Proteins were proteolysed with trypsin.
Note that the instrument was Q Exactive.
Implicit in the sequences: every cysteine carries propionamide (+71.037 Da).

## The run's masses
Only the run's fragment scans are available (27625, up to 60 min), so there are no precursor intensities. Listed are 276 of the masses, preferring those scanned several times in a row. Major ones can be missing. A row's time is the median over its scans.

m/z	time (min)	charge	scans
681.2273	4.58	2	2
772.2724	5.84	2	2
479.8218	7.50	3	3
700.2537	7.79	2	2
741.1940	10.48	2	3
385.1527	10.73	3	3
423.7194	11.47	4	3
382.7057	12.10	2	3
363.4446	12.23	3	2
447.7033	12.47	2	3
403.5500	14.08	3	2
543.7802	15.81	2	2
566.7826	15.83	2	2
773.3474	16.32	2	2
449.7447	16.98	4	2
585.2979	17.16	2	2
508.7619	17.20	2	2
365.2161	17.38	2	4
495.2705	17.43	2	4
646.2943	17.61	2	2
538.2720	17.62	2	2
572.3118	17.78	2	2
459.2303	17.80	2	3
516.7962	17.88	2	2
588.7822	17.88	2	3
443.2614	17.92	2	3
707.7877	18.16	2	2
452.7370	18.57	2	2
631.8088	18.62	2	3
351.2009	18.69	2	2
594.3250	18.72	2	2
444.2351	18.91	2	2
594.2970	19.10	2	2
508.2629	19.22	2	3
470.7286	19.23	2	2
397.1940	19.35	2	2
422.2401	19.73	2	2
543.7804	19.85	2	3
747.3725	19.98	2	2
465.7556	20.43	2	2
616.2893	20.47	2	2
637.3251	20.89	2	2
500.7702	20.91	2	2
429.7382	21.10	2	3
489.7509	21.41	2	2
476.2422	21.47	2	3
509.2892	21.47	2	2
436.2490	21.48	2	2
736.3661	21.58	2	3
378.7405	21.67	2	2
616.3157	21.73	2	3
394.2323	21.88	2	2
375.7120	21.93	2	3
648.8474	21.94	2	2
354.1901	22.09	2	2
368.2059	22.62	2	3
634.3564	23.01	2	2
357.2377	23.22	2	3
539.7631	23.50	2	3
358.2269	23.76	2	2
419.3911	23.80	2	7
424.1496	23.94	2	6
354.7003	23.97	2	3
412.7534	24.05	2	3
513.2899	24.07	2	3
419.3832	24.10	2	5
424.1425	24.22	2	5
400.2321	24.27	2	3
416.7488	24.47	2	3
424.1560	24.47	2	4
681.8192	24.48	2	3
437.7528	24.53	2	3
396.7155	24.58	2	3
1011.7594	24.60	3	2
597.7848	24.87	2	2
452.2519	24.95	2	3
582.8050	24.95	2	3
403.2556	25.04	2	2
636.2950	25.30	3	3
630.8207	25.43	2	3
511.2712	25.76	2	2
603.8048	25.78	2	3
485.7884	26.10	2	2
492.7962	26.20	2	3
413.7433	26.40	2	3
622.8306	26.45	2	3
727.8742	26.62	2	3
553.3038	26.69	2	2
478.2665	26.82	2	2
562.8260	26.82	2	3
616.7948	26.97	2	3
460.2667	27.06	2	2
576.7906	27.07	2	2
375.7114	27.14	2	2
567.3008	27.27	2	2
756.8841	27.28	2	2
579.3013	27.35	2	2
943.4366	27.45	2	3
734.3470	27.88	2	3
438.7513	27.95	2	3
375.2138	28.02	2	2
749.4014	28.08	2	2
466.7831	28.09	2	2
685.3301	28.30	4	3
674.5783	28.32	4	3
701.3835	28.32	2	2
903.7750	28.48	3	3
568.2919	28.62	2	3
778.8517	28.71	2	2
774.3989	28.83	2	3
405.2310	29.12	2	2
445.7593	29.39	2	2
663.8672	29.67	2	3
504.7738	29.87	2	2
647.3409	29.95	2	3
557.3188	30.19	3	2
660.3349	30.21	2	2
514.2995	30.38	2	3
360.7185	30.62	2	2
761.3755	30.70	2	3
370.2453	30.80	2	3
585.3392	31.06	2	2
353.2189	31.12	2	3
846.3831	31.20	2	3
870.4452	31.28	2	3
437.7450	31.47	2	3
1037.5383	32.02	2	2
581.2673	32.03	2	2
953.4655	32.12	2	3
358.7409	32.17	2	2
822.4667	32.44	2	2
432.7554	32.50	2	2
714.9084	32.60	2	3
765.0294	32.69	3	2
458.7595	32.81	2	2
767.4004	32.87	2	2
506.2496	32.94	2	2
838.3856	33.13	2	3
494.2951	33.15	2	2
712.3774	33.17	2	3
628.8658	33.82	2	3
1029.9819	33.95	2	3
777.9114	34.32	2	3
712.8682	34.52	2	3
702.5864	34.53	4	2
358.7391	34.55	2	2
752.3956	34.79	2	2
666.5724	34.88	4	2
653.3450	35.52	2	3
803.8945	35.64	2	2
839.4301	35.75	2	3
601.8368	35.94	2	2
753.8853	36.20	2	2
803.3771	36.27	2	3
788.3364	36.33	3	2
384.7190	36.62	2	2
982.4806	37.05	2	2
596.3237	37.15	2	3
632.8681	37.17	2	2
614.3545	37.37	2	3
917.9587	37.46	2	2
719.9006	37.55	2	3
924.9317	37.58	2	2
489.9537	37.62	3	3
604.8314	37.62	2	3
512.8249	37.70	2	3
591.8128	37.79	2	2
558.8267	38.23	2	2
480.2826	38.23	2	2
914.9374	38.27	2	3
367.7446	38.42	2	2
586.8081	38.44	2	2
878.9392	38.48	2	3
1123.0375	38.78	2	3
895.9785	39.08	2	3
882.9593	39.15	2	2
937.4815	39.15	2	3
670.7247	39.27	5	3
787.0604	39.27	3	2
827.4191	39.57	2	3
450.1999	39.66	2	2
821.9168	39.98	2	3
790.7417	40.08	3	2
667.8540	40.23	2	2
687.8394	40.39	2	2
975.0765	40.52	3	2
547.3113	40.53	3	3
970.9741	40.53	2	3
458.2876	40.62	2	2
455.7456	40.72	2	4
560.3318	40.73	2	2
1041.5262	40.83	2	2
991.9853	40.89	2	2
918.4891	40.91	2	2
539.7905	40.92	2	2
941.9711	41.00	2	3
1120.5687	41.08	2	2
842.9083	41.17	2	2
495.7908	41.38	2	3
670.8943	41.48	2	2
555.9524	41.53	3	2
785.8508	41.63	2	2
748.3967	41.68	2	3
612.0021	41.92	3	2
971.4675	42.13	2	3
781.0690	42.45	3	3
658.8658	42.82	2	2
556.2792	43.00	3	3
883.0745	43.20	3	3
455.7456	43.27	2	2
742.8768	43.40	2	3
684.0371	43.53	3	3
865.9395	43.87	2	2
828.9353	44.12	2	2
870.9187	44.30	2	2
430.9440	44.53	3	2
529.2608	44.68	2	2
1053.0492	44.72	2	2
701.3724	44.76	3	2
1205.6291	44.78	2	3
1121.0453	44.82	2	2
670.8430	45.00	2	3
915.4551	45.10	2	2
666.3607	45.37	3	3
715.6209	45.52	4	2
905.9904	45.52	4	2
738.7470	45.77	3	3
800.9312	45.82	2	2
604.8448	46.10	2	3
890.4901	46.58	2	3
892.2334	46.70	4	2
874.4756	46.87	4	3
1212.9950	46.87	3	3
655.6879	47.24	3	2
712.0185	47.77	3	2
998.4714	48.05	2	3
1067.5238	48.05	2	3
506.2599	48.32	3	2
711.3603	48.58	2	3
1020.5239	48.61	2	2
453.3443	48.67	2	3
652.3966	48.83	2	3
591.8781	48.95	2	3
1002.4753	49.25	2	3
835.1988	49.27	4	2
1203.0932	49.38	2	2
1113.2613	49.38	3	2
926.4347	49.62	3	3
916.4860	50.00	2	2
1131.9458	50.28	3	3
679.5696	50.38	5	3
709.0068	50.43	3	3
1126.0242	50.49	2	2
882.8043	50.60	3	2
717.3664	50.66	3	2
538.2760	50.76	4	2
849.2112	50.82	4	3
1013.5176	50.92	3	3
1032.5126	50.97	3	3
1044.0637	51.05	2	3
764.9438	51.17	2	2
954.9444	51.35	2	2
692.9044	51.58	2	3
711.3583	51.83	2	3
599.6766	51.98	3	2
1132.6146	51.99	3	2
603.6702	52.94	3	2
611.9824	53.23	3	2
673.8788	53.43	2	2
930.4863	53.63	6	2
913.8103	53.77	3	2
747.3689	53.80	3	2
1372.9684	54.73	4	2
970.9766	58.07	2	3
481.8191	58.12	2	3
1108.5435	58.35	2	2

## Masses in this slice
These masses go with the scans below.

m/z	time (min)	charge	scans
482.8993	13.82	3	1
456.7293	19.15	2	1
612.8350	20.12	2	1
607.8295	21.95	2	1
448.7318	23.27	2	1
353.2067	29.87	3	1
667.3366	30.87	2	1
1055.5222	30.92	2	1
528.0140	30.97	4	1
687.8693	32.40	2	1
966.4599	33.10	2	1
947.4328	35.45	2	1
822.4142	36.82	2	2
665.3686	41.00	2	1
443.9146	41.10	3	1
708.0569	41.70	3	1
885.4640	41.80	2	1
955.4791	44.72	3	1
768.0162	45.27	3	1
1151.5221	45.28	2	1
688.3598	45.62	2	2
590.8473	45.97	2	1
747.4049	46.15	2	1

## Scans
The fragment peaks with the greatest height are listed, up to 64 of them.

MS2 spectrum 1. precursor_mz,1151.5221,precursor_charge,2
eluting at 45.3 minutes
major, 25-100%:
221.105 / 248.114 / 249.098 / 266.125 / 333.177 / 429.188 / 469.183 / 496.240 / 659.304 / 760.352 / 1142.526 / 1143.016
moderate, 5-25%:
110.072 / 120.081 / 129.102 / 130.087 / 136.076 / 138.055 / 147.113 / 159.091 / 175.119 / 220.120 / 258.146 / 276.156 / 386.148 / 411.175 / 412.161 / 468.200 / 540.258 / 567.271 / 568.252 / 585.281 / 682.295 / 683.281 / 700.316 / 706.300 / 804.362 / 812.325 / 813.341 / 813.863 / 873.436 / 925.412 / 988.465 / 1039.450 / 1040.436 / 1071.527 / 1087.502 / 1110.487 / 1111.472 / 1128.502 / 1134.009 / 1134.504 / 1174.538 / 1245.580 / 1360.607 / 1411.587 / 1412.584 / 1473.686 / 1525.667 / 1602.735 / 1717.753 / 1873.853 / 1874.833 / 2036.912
Ranking:
1. QHYGVDELDAWDITYYGEK (prob. 0.99)
Peak identities: immonium H at 110.07, y1-18 at 129.10, y1-17 at 130.09, immonium Y at 136.08, y1 at 147.11, immonium W at 159.09, b2-18 at 248.11, b2-17 at 249.10, y2-18 at 258.15, b2 at 266.13, y2 at 276.16, y3 at 333.18, b3-18 at 411.18, b3-17 at 412.16, b3 at 429.19, b4-18 at 468.20, b4-17 at 469.18, y4 at 496.24, b5-18 at 567.27, b5-17 at 568.25, b5 at 585.28, y5 at 659.30, b6-18 at 682.30, b6-17 at 683.28, b12-18^2+ at 706.30, y6 at 760.35, b7-17 at 812.33, b14-17^2+ at 813.86, y7 at 873.44, b8-17 at 925.41, y8 at 988.47, b9-18 at 1039.45, b9-17 at 1040.44, b10-18 at 1110.49, b10-17 at 1111.47, b10 at 1128.50, precursor-17^2+ at 1143.02, y9 at 1174.54, y10 at 1245.58, y11 at 1360.61, b12-18 at 1411.59, b12-17 at 1412.58, y12 at 1473.69, b13-17 at 1525.67, y13 at 1602.74, y14 at 1717.75, y16 at 1873.85, y17 at 2036.91

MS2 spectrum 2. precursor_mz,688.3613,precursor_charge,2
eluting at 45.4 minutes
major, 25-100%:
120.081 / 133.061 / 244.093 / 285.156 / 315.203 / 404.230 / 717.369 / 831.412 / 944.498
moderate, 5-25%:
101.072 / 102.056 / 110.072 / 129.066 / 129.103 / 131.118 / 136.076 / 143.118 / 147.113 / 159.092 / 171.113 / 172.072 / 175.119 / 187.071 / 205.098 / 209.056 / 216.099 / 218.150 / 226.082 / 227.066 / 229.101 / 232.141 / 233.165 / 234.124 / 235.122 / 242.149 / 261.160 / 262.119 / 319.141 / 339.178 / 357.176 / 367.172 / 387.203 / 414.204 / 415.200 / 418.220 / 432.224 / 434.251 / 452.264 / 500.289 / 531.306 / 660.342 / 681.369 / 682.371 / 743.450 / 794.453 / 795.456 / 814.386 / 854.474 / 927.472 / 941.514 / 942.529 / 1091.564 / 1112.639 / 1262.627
Ranking:
1. LGNFINGELWGR (prob. 0.99)
Peak identities: immonium E at 102.06, immonium F at 120.08, a2 at 143.12, immonium W at 159.09, b2 at 171.11, internal-GN at 172.07, y1 at 175.12, internal-GE at 187.07, y2 at 232.14, internal-FI-28 at 233.17, internal-NF-28 at 234.12, internal-FI at 261.16, internal-NF at 262.12, b3 at 285.16, internal-GNF at 319.14, a4 at 404.23, b4-17 at 415.20, y3 at 418.22, b4 at 432.22, y4 at 531.31, y5 at 660.34, y6 at 717.37, y7-17 at 814.39, y7 at 831.41, y8-17 at 927.47, y8 at 944.50, y9 at 1091.56, y11 at 1262.63

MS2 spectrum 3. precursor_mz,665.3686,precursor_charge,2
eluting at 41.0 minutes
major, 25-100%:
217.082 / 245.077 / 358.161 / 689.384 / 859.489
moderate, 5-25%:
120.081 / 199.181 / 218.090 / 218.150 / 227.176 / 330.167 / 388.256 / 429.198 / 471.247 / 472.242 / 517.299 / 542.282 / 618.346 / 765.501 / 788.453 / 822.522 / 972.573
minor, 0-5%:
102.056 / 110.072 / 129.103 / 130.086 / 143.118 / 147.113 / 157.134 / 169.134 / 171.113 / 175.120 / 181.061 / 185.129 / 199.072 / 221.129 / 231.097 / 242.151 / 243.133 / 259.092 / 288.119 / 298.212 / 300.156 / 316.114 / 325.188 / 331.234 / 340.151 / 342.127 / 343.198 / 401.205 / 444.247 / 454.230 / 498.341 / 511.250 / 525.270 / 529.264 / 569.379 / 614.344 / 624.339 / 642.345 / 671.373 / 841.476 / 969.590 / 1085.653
Ranking:
1. DEIIAVATEGLAK (prob. 0.99)
Peak identities: immonium E at 102.06, y1-18 at 129.10, y1-17 at 130.09, internal-AV-28 at 143.12, y1 at 147.11, internal-IA-28 at 157.13, internal-AV at 171.11, internal-IA at 185.13, internal-II-28 at 199.18, a2 at 217.08, y2 at 218.15, internal-II at 227.18, internal-TE at 231.10, internal-AVA at 242.15, internal-EI at 243.13, b2 at 245.08, internal-TEG at 288.12, internal-IIA at 298.21, internal-EGL at 300.16, a3 at 330.17, y3 at 331.23, b3-18 at 340.15, internal-AVAT at 343.20, b3 at 358.16, y4 at 388.26, internal-VATE at 401.21, b4 at 471.25, y5 at 517.30, b5 at 542.28, y6 at 618.35, y7-18 at 671.37, y7 at 689.38, y8 at 788.45, y9-18 at 841.48, y9 at 859.49, y10 at 972.57, y11 at 1085.65

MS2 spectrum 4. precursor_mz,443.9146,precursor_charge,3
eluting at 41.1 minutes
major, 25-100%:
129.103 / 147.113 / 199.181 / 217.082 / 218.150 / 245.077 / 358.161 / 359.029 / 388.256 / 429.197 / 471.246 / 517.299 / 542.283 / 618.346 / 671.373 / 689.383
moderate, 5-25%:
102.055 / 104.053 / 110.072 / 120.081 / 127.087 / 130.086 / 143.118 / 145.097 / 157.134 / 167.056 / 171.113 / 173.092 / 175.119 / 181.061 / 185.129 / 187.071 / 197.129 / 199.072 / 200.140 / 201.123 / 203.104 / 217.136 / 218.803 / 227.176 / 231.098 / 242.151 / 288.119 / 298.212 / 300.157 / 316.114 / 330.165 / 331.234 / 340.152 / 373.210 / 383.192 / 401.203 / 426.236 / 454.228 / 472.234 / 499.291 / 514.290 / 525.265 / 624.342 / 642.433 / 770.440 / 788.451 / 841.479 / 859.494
The same neutral mass as scan 3, in a different charge state and at about the same time. Recurring here: scan 3's y2, y3, y4, y5, y6, y7, y8 and y9.
Ranking:
1. DEIIAVATEGLAK (prob. 0.99)
Peak identities: immonium E at 102.06, y1-18 at 129.10, y1-17 at 130.09, internal-AV-28 at 143.12, internal-AT-28 at 145.10, y1 at 147.11, internal-IA-28 at 157.13, internal-AV at 171.11, internal-AT at 173.09, internal-IA at 185.13, internal-EG at 187.07, internal-II-28 at 199.18, y2-18 at 200.14, y2-17 at 201.12, internal-TE-28 at 203.10, a2 at 217.08, y2 at 218.15, internal-II at 227.18, internal-TE at 231.10, internal-AVA at 242.15, b2 at 245.08, internal-TEG at 288.12, internal-IIA at 298.21, internal-EGL at 300.16, a3 at 330.17, y3 at 331.23, b3-18 at 340.15, b3 at 358.16, y4 at 388.26, internal-VATE at 401.20, b4 at 471.25, y5-18 at 499.29, a5 at 514.29, y5 at 517.30, b5 at 542.28, y6 at 618.35, y7-18 at 671.37, y7 at 689.38, y8-18 at 770.44, y8 at 788.45, y9-18 at 841.48, y9 at 859.49

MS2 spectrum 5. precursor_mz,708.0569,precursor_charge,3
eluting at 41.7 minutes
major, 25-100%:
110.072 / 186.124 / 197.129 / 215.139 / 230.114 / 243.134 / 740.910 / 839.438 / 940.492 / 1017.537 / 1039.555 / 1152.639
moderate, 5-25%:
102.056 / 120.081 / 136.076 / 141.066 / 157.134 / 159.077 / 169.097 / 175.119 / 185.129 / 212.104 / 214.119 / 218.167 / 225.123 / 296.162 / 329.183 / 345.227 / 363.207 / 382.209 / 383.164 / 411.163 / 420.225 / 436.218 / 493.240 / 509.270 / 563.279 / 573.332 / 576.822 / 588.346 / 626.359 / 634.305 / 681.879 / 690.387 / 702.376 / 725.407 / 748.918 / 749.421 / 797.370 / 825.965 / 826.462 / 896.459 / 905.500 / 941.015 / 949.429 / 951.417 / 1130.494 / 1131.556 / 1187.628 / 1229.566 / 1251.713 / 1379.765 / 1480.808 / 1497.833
Ranking:
1. ELAGTGITQVIVTHEVEVAR (prob. 0.99)
Peak identities: a1 at 102.06, immonium H at 110.07, internal-GT-18 at 141.07, internal-LA-28 at 157.13, internal-GT at 159.08, y1 at 175.12, internal-LA at 185.13, internal-TQ-18 at 212.10, a2 at 215.14, b2-18 at 225.12, internal-TQ at 230.11, b2 at 243.13, b3-18 at 296.16, internal-TQV at 329.18, y3 at 345.23, y7^2+ at 420.23, y5 at 573.33, y10^2+ at 576.82, y11^2+ at 626.36, y12-17^2+ at 681.88, y12^2+ at 690.39, y6 at 702.38, y13^2+ at 740.91, y15^2+ at 825.97, y15^2+ isotope at 826.46, y7 at 839.44, y8 at 940.49, y9 at 1039.56, y10 at 1152.64, y11 at 1251.71, y12 at 1379.77, y13 at 1480.81

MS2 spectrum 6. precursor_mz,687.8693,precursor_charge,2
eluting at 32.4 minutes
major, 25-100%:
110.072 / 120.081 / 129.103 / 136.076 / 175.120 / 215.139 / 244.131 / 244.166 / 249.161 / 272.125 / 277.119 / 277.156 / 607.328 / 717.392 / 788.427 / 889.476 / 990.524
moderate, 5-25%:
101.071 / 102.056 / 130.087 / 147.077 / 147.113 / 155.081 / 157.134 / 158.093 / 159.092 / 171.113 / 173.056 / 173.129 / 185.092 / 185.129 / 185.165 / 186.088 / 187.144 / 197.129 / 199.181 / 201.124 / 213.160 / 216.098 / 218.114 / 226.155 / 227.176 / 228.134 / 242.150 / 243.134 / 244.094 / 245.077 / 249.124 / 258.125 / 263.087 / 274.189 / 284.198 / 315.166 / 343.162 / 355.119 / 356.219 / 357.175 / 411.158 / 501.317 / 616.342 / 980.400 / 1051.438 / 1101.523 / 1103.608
Ranking:
1. DGVITTATDLNVR (prob. 0.99)
Peak identities: y1-17 at 158.09, b2 at 173.06, y1 at 175.12, a3 at 244.13, b3 at 272.13, y2 at 274.19, internal-DLN at 343.16, y4 at 501.32, y5 at 616.34, y6 at 717.39, y7 at 788.43, y8 at 889.48, y9 at 990.52, y10 at 1103.61

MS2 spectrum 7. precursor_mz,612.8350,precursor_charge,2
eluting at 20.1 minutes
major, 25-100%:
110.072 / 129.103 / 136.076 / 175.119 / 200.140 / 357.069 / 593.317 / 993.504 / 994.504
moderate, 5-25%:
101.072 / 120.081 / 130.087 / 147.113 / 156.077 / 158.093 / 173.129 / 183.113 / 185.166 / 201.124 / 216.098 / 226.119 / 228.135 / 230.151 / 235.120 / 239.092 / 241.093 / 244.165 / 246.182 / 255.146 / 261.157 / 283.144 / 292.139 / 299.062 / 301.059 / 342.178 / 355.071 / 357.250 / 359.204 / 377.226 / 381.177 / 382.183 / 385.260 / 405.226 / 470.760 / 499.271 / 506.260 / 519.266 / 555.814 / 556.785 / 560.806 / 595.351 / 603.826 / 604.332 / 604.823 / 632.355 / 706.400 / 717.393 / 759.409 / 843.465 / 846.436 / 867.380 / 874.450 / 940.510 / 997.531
Ranking:
1. NLGPHLPHPSR (prob. 0.99)
Peak identities: immonium H at 110.07, y1-17 at 158.09, y1 at 175.12, a2 at 200.14, b2 at 228.14, internal-GPH at 292.14, y3-17 at 342.18, y3 at 359.20, internal-LGPH at 405.23, y8^2+ at 470.76, y9^2+ at 499.27, b5 at 519.27, y10^2+ at 555.81, y5 at 593.32, precursor-18^2+ at 603.83, b6 at 632.36, y6 at 706.40, y7 at 843.47, y8 at 940.51, y9 at 997.53

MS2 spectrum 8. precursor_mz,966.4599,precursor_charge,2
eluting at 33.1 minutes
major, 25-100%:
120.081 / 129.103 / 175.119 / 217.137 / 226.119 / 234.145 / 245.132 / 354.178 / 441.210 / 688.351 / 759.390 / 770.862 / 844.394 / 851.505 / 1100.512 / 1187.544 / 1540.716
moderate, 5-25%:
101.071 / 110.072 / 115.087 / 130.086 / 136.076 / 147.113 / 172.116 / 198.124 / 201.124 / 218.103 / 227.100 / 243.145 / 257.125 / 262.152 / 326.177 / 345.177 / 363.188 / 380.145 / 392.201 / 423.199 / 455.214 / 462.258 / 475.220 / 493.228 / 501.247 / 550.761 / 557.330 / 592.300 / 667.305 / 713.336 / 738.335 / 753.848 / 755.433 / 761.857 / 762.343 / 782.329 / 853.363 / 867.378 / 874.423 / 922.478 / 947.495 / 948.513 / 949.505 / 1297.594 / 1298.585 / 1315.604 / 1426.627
Ranking:
1. MLFPQQSPEDAPEVESK (prob. 0.99)
Peak identities: immonium Q at 101.07, immonium F at 120.08, y1-18 at 129.10, y1-17 at 130.09, y1 at 147.11, internal-PQ-28 at 198.12, a2 at 217.14, internal-PQ at 226.12, y2 at 234.15, b2 at 245.13, internal-QQ at 257.13, y3-18 at 345.18, internal-PQQ at 354.18, y3 at 363.19, b3 at 392.20, internal-PQQS at 441.21, internal-PEVE at 455.21, y4 at 462.26, y9-18^2+ at 493.23, internal-FPQQ at 501.25, y10^2+ at 550.76, internal-PQQSPE at 667.31, y6 at 688.35, y13-18^2+ at 713.34, y7 at 759.39, y14-18^2+ at 761.86, y14-17^2+ at 762.34, y14^2+ at 770.86, y15^2+ at 844.39, y8 at 874.42, y10 at 1100.51, y11 at 1187.54, y12-18 at 1297.59, y12-17 at 1298.59, y12 at 1315.60, y13-17 at 1426.63, y14 at 1540.72

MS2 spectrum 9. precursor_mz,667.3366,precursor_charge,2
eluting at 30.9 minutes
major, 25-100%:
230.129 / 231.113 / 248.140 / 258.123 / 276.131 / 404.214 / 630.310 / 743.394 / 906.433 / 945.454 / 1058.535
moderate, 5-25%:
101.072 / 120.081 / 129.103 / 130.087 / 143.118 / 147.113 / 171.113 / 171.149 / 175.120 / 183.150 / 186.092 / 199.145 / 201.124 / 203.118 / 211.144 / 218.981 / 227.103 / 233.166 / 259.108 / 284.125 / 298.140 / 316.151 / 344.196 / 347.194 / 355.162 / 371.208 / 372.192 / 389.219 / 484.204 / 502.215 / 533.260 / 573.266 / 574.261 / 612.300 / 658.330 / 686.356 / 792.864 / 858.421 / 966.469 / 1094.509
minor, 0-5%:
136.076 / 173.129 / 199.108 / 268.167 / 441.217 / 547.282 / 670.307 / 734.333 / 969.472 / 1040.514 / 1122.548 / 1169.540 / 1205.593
Ranking:
1. QFISDLPEGAEK (prob. 0.99)
Peak identities: a1 at 101.07, immonium F at 120.08, y1-18 at 129.10, y1-17 at 130.09, y1 at 147.11, internal-IS-28 at 173.13, internal-LP-28 at 183.15, internal-PE-28 at 199.11, internal-IS at 201.12, internal-LP at 211.14, internal-PE at 227.10, a2 at 248.14, b2-18 at 258.12, b2-17 at 259.11, b2 at 276.13, internal-PEG at 284.13, internal-ISD-18 at 298.14, internal-ISD at 316.15, y3 at 347.19, internal-PEGA at 355.16, b3-18 at 371.21, b3-17 at 372.19, b3 at 389.22, y4 at 404.21, internal-PEGAE at 484.20, y5 at 533.26, b5-18 at 573.27, y6-18 at 612.30, y6 at 630.31, precursor-18^2+ at 658.33, b6-18 at 686.36, y7 at 743.39, y8 at 858.42, y9 at 945.45, b9-18 at 969.47, b10-18 at 1040.51, b11-18 at 1169.54

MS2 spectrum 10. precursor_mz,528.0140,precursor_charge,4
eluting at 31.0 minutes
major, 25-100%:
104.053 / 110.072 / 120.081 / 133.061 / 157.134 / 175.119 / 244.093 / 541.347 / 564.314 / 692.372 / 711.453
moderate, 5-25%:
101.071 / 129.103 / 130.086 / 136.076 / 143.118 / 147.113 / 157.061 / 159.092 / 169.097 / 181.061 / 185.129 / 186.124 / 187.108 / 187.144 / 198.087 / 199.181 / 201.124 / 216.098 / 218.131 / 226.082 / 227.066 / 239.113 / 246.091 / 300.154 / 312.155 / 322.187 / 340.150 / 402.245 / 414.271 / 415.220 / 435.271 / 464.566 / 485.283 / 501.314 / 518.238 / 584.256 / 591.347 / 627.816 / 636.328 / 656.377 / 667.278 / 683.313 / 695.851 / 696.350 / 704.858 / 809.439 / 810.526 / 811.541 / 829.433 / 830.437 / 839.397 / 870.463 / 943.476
Ranking:
1. QDIMNVHTNINHQEIFR (prob. 0.99)
Peak identities: a1 at 101.07, immonium M at 104.05, immonium H at 110.07, immonium F at 120.08, y1 at 175.12, a2 at 216.10, b2-18 at 226.08, b2-17 at 227.07, internal-HT at 239.11, b2 at 244.09, internal-MN at 246.09, y2 at 322.19, b3-17 at 340.15, y6^2+ at 415.22, y3 at 435.27, b9-18^2+ at 518.24, y4 at 564.31, y10-17^2+ at 627.82, y10^2+ at 636.33, b6-18 at 683.31, y5 at 692.37, y11-18^2+ at 695.85, y11-17^2+ at 696.35, y11^2+ at 704.86, y6 at 829.43, y7 at 943.48
Likely interfering peptide: AIDVDGVPLR (2+, m/z 527.80): b2 at 185.13, b3 at 300.15, y5 at 541.35, y6 at 656.38, y8 at 870.46

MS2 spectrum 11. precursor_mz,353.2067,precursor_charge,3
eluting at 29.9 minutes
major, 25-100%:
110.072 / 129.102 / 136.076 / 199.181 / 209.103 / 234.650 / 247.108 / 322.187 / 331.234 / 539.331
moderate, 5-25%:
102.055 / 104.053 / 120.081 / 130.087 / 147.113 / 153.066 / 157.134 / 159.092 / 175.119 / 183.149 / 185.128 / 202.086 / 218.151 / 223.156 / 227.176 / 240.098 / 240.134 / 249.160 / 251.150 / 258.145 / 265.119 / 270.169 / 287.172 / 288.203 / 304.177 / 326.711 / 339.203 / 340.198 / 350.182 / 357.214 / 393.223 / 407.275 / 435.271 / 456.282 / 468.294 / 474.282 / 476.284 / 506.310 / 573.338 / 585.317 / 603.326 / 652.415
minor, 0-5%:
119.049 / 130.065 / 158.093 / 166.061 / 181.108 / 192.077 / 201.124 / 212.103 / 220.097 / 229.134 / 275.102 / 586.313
Ranking:
1. EYILAHLAK (prob. 0.99)
Peak identities: a1 at 102.06, immonium H at 110.07, y1-18 at 129.10, y1-17 at 130.09, immonium Y at 136.08, y1 at 147.11, internal-LA-28 at 157.13, internal-AH-28 at 181.11, internal-LA at 185.13, internal-IL-28 at 199.18, y2-17 at 201.12, internal-AH at 209.10, y2 at 218.15, internal-HL-28 at 223.16, internal-IL at 227.18, y4^2+ at 234.65, internal-HL at 251.15, a2 at 265.12, y5^2+ at 270.17, b2-18 at 275.10, internal-LAH at 322.19, y6^2+ at 326.71, y3 at 331.23, internal-AHLA at 393.22, internal-ILAH at 435.27, y4 at 468.29, y5 at 539.33, y6 at 652.42

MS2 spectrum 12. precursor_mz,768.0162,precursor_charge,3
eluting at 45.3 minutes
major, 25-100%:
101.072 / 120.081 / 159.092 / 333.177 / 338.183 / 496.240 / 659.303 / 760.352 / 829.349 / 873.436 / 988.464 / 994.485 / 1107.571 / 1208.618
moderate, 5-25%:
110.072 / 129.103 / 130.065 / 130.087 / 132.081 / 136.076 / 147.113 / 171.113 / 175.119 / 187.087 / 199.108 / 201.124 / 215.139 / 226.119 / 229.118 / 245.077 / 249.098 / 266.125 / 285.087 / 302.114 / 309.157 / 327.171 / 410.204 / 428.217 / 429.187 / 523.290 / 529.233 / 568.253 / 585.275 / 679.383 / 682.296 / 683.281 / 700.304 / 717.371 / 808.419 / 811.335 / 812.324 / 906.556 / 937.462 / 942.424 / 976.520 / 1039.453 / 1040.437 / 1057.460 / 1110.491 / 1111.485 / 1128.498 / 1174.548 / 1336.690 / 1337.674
Same neutral mass as scan 1, in a different charge state and at about the same time. Shared peaks include that scan's y1, y3, y4, y5, y6, y7, y8 and y9.
Ranking:
1. QHYGVDELDAWDITYYGEK (prob. 0.99)
Peak identities: a1 at 101.07, immonium H at 110.07, y1-18 at 129.10, y1-17 at 130.09, immonium Y at 136.08, y1 at 147.11, immonium W at 159.09, internal-LD-28 at 201.12, internal-IT at 215.14, internal-LD at 229.12, internal-DE at 245.08, b2-17 at 249.10, b2 at 266.13, internal-WD at 302.11, y3 at 333.18, y7-18^2+ at 428.22, b3 at 429.19, y4 at 496.24, b9^2+ at 529.23, b5-17 at 568.25, b5 at 585.28, y5 at 659.30, b6-18 at 682.30, b6-17 at 683.28, b6 at 700.30, y6 at 760.35, b7-18 at 811.34, b7-17 at 812.32, b7 at 829.35, y7 at 873.44, b8 at 942.42, y8 at 988.46, b9-18 at 1039.45, b9-17 at 1040.44, b9 at 1057.46, b10-18 at 1110.49, b10-18 isotope at 1111.49, b10 at 1128.50, y9 at 1174.55
Likely interfering peptide: TPQTIGEELLDYR (2+, m/z 767.89): y1 at 175.12, b2 at 199.11, y2 at 338.18, y6 at 808.42, y7 at 937.46, y8 at 994.49, y9 at 1107.57, y10 at 1208.62

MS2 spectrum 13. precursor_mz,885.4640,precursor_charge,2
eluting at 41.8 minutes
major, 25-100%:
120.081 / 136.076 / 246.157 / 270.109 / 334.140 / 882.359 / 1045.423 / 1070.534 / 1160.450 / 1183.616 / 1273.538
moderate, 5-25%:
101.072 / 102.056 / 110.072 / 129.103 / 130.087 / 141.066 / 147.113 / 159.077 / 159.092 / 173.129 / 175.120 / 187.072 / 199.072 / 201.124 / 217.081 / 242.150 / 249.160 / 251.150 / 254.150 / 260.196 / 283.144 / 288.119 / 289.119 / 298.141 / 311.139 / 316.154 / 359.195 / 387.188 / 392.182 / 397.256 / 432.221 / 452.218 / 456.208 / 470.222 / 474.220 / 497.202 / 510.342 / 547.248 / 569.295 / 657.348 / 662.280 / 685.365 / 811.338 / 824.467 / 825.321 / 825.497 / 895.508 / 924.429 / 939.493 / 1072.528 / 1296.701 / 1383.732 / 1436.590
Ranking:
1. ASEVSLLMDGEQLHLK (prob. 0.99)
Peak identities: immonium Q at 101.07, immonium E at 102.06, immonium H at 110.07, y1-18 at 129.10, y1-17 at 130.09, b2-18 at 141.07, y1 at 147.11, b2 at 159.08, y2 at 260.20, b3-18 at 270.11, b3 at 288.12, a4 at 359.20, b4 at 387.19, y3 at 397.26, b5-18 at 456.21, b5 at 474.22, y4 at 510.34, b6-18 at 569.30, y7 at 824.47, y8 at 939.49, y9 at 1070.53, y10 at 1183.62, y11 at 1296.70, y12 at 1383.73
Likely interfering peptide: DAFYLDYGYDDADAR (2+, m/z 885.37): y1 at 175.12, b2 at 187.07, y2 at 246.16, b3 at 334.14, y4 at 432.22, b4 at 497.20, y5 at 547.25, y8 at 882.36, y9 at 1045.42, y10 at 1160.45, y11 at 1273.54, y12 at 1436.59

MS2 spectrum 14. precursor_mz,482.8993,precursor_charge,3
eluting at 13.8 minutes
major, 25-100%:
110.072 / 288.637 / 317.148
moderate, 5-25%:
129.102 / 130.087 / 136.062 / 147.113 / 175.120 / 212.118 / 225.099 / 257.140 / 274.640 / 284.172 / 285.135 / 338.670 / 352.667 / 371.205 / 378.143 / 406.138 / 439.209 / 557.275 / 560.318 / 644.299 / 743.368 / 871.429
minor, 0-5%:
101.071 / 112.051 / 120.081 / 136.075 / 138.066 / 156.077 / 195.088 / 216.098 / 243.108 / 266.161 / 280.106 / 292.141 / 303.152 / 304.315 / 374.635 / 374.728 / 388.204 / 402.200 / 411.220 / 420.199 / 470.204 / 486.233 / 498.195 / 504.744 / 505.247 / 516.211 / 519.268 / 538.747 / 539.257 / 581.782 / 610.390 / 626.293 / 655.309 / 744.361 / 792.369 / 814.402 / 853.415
Ranking:
1. HFPGHGAVSADSHK (prob. 0.99)
Peak identities: immonium H at 110.07, immonium F at 120.08, y1-18 at 129.10, y1-17 at 130.09, y1 at 147.11, internal-GH at 195.09, internal-SH at 225.10, a2 at 257.14, y2-18 at 266.16, y2 at 284.17, b2 at 285.14, b5^2+ at 288.64, internal-PGH at 292.14, b6^2+ at 317.15, b7^2+ at 352.67, y3 at 371.21, b8^2+ at 402.20, internal-PGHGA at 420.20, b4 at 439.21, y4 at 486.23, y10^2+ at 504.74, internal-PGHGAV at 519.27, b11^2+ at 538.75, y5-18 at 539.26, y5 at 557.28, y12^2+ at 581.78, y6-18 at 626.29, y6 at 644.30, y13^2+ at 655.31, y7 at 743.37, y8 at 814.40, y9-18 at 853.42, y9 at 871.43

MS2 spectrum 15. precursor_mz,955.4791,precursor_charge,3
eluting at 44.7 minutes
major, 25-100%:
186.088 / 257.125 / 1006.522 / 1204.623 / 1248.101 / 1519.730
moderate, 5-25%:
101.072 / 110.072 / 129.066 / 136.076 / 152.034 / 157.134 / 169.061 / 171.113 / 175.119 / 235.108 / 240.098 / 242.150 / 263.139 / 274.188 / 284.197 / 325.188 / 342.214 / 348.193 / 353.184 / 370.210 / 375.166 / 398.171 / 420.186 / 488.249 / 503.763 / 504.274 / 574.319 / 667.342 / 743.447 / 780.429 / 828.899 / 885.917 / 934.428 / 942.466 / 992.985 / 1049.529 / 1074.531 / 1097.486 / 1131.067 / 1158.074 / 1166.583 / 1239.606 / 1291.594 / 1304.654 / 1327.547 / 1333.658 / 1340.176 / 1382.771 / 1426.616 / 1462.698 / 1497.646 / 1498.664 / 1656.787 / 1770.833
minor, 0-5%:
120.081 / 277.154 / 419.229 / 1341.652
Ranking:
1. GQAIYAYITLNHGEEPTPELYTEVR (prob. 0.99)
Peak identities: immonium Q at 101.07, immonium H at 110.07, immonium Y at 136.08, b2-17 at 169.06, y1 at 175.12, b2 at 186.09, internal-YA at 235.11, b3-17 at 240.10, b3 at 257.13, y2 at 274.19, internal-IY at 277.15, a4 at 342.21, internal-AIY at 348.19, b4-17 at 353.18, b4 at 370.21, internal-YAY at 398.17, internal-AIYA at 419.23, y8^2+ at 503.76, y4 at 504.27, y5 at 667.34, y6 at 780.43, y14^2+ at 828.90, y15^2+ at 885.92, y16^2+ at 942.47, y17^2+ at 992.99, y8 at 1006.52, y18^2+ at 1049.53, y19^2+ at 1131.07, y20-17^2+ at 1158.07, y20^2+ at 1166.58, y10 at 1204.62, y21-17^2+ at 1239.61, y21^2+ at 1248.10, y22^2+ at 1304.65, y11 at 1333.66, y23^2+ at 1340.18, y12 at 1462.70, y13 at 1519.73, y14 at 1656.79, y15 at 1770.83
Likely interfering peptide: GLLQAVDDYCADAQLDK (2+, m/z 954.96): b2 at 171.11, b3 at 284.20, y5 at 574.32, y8 at 934.43, y11 at 1327.55, y12 at 1426.62, y13 at 1497.65

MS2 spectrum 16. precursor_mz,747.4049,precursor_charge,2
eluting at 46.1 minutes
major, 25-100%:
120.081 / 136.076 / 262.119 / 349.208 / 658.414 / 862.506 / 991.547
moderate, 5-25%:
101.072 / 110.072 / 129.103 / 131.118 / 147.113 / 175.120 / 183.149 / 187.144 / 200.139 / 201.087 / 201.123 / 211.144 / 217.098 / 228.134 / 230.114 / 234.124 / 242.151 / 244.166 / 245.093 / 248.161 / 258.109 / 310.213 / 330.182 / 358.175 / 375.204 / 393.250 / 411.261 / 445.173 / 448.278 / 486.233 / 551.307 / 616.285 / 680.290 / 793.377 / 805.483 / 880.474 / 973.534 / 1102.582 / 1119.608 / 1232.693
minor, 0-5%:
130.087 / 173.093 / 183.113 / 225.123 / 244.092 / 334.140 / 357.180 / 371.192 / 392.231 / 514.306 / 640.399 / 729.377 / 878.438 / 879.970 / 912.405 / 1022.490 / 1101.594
Ranking:
1. FNLQEGFPLVTTK (prob. 0.99)
Peak identities: immonium Q at 101.07, immonium F at 120.08, y1-18 at 129.10, y1-17 at 130.09, y1 at 147.11, internal-VT-18 at 183.11, internal-PL-28 at 183.15, internal-NL-28 at 200.14, internal-VT at 201.12, internal-PL at 211.14, internal-NL at 228.13, a2 at 234.12, internal-LQ at 242.15, b2-17 at 245.09, y2 at 248.16, b2 at 262.12, internal-PLV at 310.21, internal-EGF at 334.14, y3 at 349.21, b3-17 at 358.18, internal-LQE at 371.19, b3 at 375.20, internal-PLVT at 411.26, y4 at 448.28, b4-17 at 486.23, y10-18^2+ at 551.31, y6-18 at 640.40, y6 at 658.41, y7 at 805.48, y8 at 862.51, y9-18 at 973.53, y9 at 991.55, y10-18 at 1101.59, y10-17 at 1102.58, y10 at 1119.61, y11 at 1232.69
Likely interfering peptide: AEGQQALDQLYTQLSSM[+15.9949]DPK (3+, m/z 747.02): b2 at 201.09, y2 at 244.17, b3 at 258.11, y6 at 680.29, y7 at 793.38, y9 at 1022.49

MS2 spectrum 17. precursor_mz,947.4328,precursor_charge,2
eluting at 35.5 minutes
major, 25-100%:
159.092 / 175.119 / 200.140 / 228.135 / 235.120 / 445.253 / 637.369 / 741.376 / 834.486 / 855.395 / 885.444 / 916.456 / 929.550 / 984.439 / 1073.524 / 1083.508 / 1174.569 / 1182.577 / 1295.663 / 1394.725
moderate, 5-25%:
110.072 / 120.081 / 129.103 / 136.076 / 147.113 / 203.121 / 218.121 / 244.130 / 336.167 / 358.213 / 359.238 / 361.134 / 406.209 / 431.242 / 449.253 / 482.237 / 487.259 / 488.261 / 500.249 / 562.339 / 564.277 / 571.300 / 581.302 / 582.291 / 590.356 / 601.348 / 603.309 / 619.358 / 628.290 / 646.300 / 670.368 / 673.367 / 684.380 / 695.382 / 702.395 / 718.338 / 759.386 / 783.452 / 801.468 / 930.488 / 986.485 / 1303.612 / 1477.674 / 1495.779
Ranking:
1. MVWCETSTPDLDAAQR (prob. 0.99)
Peak identities: immonium W at 159.09, y1 at 175.12, a2 at 203.12, y4 at 445.25, y6 at 673.37, y8 at 885.44, y9 at 986.49, y10 at 1073.52, y11 at 1174.57, y12 at 1303.61, y13 at 1477.67

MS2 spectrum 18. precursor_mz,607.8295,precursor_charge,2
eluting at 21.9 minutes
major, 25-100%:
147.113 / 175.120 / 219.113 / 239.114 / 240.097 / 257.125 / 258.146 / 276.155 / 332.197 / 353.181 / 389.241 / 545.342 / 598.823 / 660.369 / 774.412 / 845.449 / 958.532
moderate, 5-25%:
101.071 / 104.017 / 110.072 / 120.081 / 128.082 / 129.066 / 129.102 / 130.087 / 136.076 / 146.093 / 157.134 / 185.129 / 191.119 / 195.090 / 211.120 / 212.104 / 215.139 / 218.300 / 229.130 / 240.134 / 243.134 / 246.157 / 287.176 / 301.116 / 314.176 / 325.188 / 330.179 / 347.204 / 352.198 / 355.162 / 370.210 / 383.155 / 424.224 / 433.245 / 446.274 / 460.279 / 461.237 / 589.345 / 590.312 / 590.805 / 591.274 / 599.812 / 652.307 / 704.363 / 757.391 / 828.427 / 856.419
Ranking:
1. QQIANDVVTAR (prob. 0.99)
Peak identities: a1 at 101.07, internal-IA-28 at 157.13, y1 at 175.12, internal-IA at 185.13, a2 at 229.13, b2-18 at 239.11, b2-17 at 240.10, y2 at 246.16, b2 at 257.13, internal-AND at 301.12, y3-17 at 330.18, y3 at 347.20, b3-18 at 352.20, b3-17 at 353.18, b3 at 370.21, b4-17 at 424.22, y4 at 446.27, y5 at 545.34, precursor-18^2+ at 598.82, b6-18 at 652.31, y6 at 660.37, y7-17 at 757.39, y7 at 774.41, y8-17 at 828.43, y8 at 845.45, y9 at 958.53

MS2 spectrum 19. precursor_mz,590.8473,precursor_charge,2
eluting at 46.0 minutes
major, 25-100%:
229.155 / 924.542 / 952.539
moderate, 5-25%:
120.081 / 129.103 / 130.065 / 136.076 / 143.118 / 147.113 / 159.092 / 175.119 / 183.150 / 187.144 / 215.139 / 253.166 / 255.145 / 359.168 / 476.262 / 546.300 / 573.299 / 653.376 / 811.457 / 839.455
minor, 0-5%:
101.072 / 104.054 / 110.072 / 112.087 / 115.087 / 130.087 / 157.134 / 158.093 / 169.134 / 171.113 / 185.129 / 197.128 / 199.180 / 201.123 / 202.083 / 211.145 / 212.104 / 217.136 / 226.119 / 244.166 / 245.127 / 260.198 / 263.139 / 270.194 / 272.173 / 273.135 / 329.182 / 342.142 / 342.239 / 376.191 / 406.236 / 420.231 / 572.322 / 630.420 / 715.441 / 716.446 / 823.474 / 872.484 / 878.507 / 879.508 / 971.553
Ranking:
1. LRPQTGWLPL (prob. 0.55)
2. other (prob. 0.45)
Peak identities: immonium Q at 101.07, immonium R-17 at 112.09, immonium W at 159.09, y2-18 at 211.15, y2 at 229.16, b2-17 at 253.17, b2 at 270.19, y3 at 342.24, b7^2+ at 420.23, b6 at 653.38, a7 at 811.46, b7 at 839.46, a8 at 924.54, b8 at 952.54

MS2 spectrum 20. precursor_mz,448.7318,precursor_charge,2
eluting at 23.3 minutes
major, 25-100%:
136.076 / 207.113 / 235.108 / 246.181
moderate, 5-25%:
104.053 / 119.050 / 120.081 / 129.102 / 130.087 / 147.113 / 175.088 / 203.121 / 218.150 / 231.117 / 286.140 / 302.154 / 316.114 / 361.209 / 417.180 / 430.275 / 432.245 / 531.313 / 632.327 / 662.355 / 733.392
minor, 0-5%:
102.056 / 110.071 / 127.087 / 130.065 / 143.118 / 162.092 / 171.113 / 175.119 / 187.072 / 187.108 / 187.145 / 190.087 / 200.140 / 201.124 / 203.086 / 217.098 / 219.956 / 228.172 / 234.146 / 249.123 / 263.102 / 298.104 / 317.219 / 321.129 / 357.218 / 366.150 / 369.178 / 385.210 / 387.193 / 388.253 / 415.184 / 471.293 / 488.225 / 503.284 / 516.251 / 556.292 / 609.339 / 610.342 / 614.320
Ranking:
1. YAMVADVK (prob. 0.99)
Peak identities: immonium M at 104.05, y1-18 at 129.10, y1-17 at 130.09, immonium Y at 136.08, internal-VA-28 at 143.12, y1 at 147.11, internal-VA at 171.11, internal-AD at 187.07, internal-AM at 203.09, internal-MV-28 at 203.12, a2 at 207.11, b2-18 at 217.10, y2-18 at 228.17, internal-MV at 231.12, b2 at 235.11, y2 at 246.18, internal-VAD at 286.14, internal-AMV at 302.15, y3 at 361.21, b3 at 366.15, internal-VADV at 385.21, internal-MVAD at 417.18, y4 at 432.25, y5 at 531.31, y6 at 662.36, y7 at 733.39

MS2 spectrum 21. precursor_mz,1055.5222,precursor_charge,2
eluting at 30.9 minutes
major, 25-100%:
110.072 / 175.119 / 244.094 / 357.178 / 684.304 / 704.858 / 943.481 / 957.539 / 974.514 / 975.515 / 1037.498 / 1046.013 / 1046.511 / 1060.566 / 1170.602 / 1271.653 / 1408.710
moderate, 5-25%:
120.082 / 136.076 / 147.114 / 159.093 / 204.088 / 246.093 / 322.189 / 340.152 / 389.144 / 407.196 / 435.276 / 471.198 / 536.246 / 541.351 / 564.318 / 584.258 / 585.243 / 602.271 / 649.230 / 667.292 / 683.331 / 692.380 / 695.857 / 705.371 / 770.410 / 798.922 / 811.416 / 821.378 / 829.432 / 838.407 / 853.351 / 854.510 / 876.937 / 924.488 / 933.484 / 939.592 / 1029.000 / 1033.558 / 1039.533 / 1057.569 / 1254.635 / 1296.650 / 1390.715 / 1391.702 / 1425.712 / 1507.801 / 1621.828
Ranking:
1. QDIMNVHTNINHQEIFR with an M+1 precursor (prob. 0.99)
Peak identities: immonium H at 110.07, immonium F at 120.08, y1 at 175.12, b2 at 244.09, internal-MN at 246.09, y2 at 322.19, b3-17 at 340.15, b3 at 357.18, y3 at 435.28, b4-17 at 471.20, y4 at 564.32, b5-18 at 584.26, b5-17 at 585.24, b5 at 602.27, b6-18 at 683.33, b6-17 at 684.30, y5 at 692.38, y11-18^2+ at 695.86, y11^2+ at 704.86, y13^2+ at 811.42, y6 at 829.43, y14^2+ at 876.94, y15-18^2+ at 924.49, y15^2+ at 933.48, y7 at 943.48, y8-17 at 1039.53, precursor-18^2+ at 1046.01, precursor-17^2+ at 1046.51, y9 at 1170.60, y10-17 at 1254.64, y10 at 1271.65, y11-18 at 1390.72, y11-17 at 1391.70, y11 at 1408.71, y12 at 1507.80, y13 at 1621.83

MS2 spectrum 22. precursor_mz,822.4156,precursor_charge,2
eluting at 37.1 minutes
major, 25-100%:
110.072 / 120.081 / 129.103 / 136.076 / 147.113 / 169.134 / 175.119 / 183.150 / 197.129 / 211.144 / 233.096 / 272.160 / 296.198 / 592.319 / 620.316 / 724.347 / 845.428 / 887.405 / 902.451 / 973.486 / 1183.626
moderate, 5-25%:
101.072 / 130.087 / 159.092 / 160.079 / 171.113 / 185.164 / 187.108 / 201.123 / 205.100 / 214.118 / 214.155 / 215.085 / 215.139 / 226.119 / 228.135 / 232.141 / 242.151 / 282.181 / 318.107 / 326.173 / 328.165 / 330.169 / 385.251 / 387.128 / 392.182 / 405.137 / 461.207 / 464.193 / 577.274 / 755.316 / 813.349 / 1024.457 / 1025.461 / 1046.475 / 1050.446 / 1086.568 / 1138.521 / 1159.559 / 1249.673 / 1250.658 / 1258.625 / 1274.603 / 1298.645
Ranking:
1. MTIDPLAGPQPYQGR (prob. 0.99)
Peak identities: immonium Q at 101.07, immonium Y at 136.08, y1 at 175.12, a2 at 205.10, b2-18 at 215.09, internal-AGP at 226.12, y2 at 232.14, b2 at 233.10, internal-LAG at 242.15, internal-PLA at 282.18, internal-IDP at 326.17, b3-18 at 328.17, internal-TID at 330.17, b4 at 461.21, y11^2+ at 592.32, y5 at 620.32, y7 at 845.43, y8 at 902.45, y9 at 973.49, y10 at 1086.57, y11 at 1183.63, y12 at 1298.65

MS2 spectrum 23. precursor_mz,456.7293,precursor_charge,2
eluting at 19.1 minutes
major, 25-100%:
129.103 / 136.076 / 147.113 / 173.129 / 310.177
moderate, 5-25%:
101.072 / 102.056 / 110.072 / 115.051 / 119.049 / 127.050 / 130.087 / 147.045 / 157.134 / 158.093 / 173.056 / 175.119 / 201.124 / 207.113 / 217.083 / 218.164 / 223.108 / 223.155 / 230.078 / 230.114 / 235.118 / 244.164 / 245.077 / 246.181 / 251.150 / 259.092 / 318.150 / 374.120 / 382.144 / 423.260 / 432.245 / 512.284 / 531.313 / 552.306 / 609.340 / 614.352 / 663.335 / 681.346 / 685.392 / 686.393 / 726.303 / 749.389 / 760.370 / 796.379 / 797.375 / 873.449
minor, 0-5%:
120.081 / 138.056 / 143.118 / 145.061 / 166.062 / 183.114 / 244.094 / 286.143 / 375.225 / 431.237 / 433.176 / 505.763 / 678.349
Relative to scan 20, the neutral mass is about 16.00 Da heavier. Shared peaks include scan 20's y1, y2, y4 and y5. Moved by the same mass: scan 20's b3 to 382.14, y6 to 678.35, y7 to 749.39.
Ranking:
1. YAM[+15.9949]VADVK (prob. 0.99)
Peak identities: y1-18 at 129.10, y1-17 at 130.09, immonium Y at 136.08, y1 at 147.11, a2 at 207.11, y2 at 246.18, internal-VAD at 286.14, internal-AM[+15.9949]V at 318.15, b3 at 382.14, y4 at 432.25, internal-M[+15.9949]VAD at 433.18, y5 at 531.31, y6-64 at 614.35, y6 at 678.35, y7-64 at 685.39, y7 at 749.39

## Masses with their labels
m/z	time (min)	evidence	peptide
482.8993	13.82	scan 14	HFPGHGAVSADSHK
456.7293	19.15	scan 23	YAM[+15.9949]VADVK
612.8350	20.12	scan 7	NLGPHLPHPSR
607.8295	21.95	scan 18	QQIANDVVTAR
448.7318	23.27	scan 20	YAMVADVK
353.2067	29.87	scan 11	EYILAHLAK
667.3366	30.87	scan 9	QFISDLPEGAEK
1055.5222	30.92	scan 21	QDIMNVHTNINHQEIFR with an M+1 precursor
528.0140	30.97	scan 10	QDIMNVHTNINHQEIFR
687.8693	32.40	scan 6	DGVITTATDLNVR
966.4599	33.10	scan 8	MLFPQQSPEDAPEVESK
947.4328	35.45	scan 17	MVWCETSTPDLDAAQR
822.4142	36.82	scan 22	MTIDPLAGPQPYQGR
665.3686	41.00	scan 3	DEIIAVATEGLAK
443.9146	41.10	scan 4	DEIIAVATEGLAK
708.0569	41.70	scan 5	ELAGTGITQVIVTHEVEVAR
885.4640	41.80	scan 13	ASEVSLLMDGEQLHLK
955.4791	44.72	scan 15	GQAIYAYITLNHGEEPTPELYTEVR
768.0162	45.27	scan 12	QHYGVDELDAWDITYYGEK
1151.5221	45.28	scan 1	QHYGVDELDAWDITYYGEK
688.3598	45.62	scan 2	LGNFINGELWGR
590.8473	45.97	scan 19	LRPQTGWLPL (uncertain)
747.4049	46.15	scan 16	FNLQEGFPLVTTK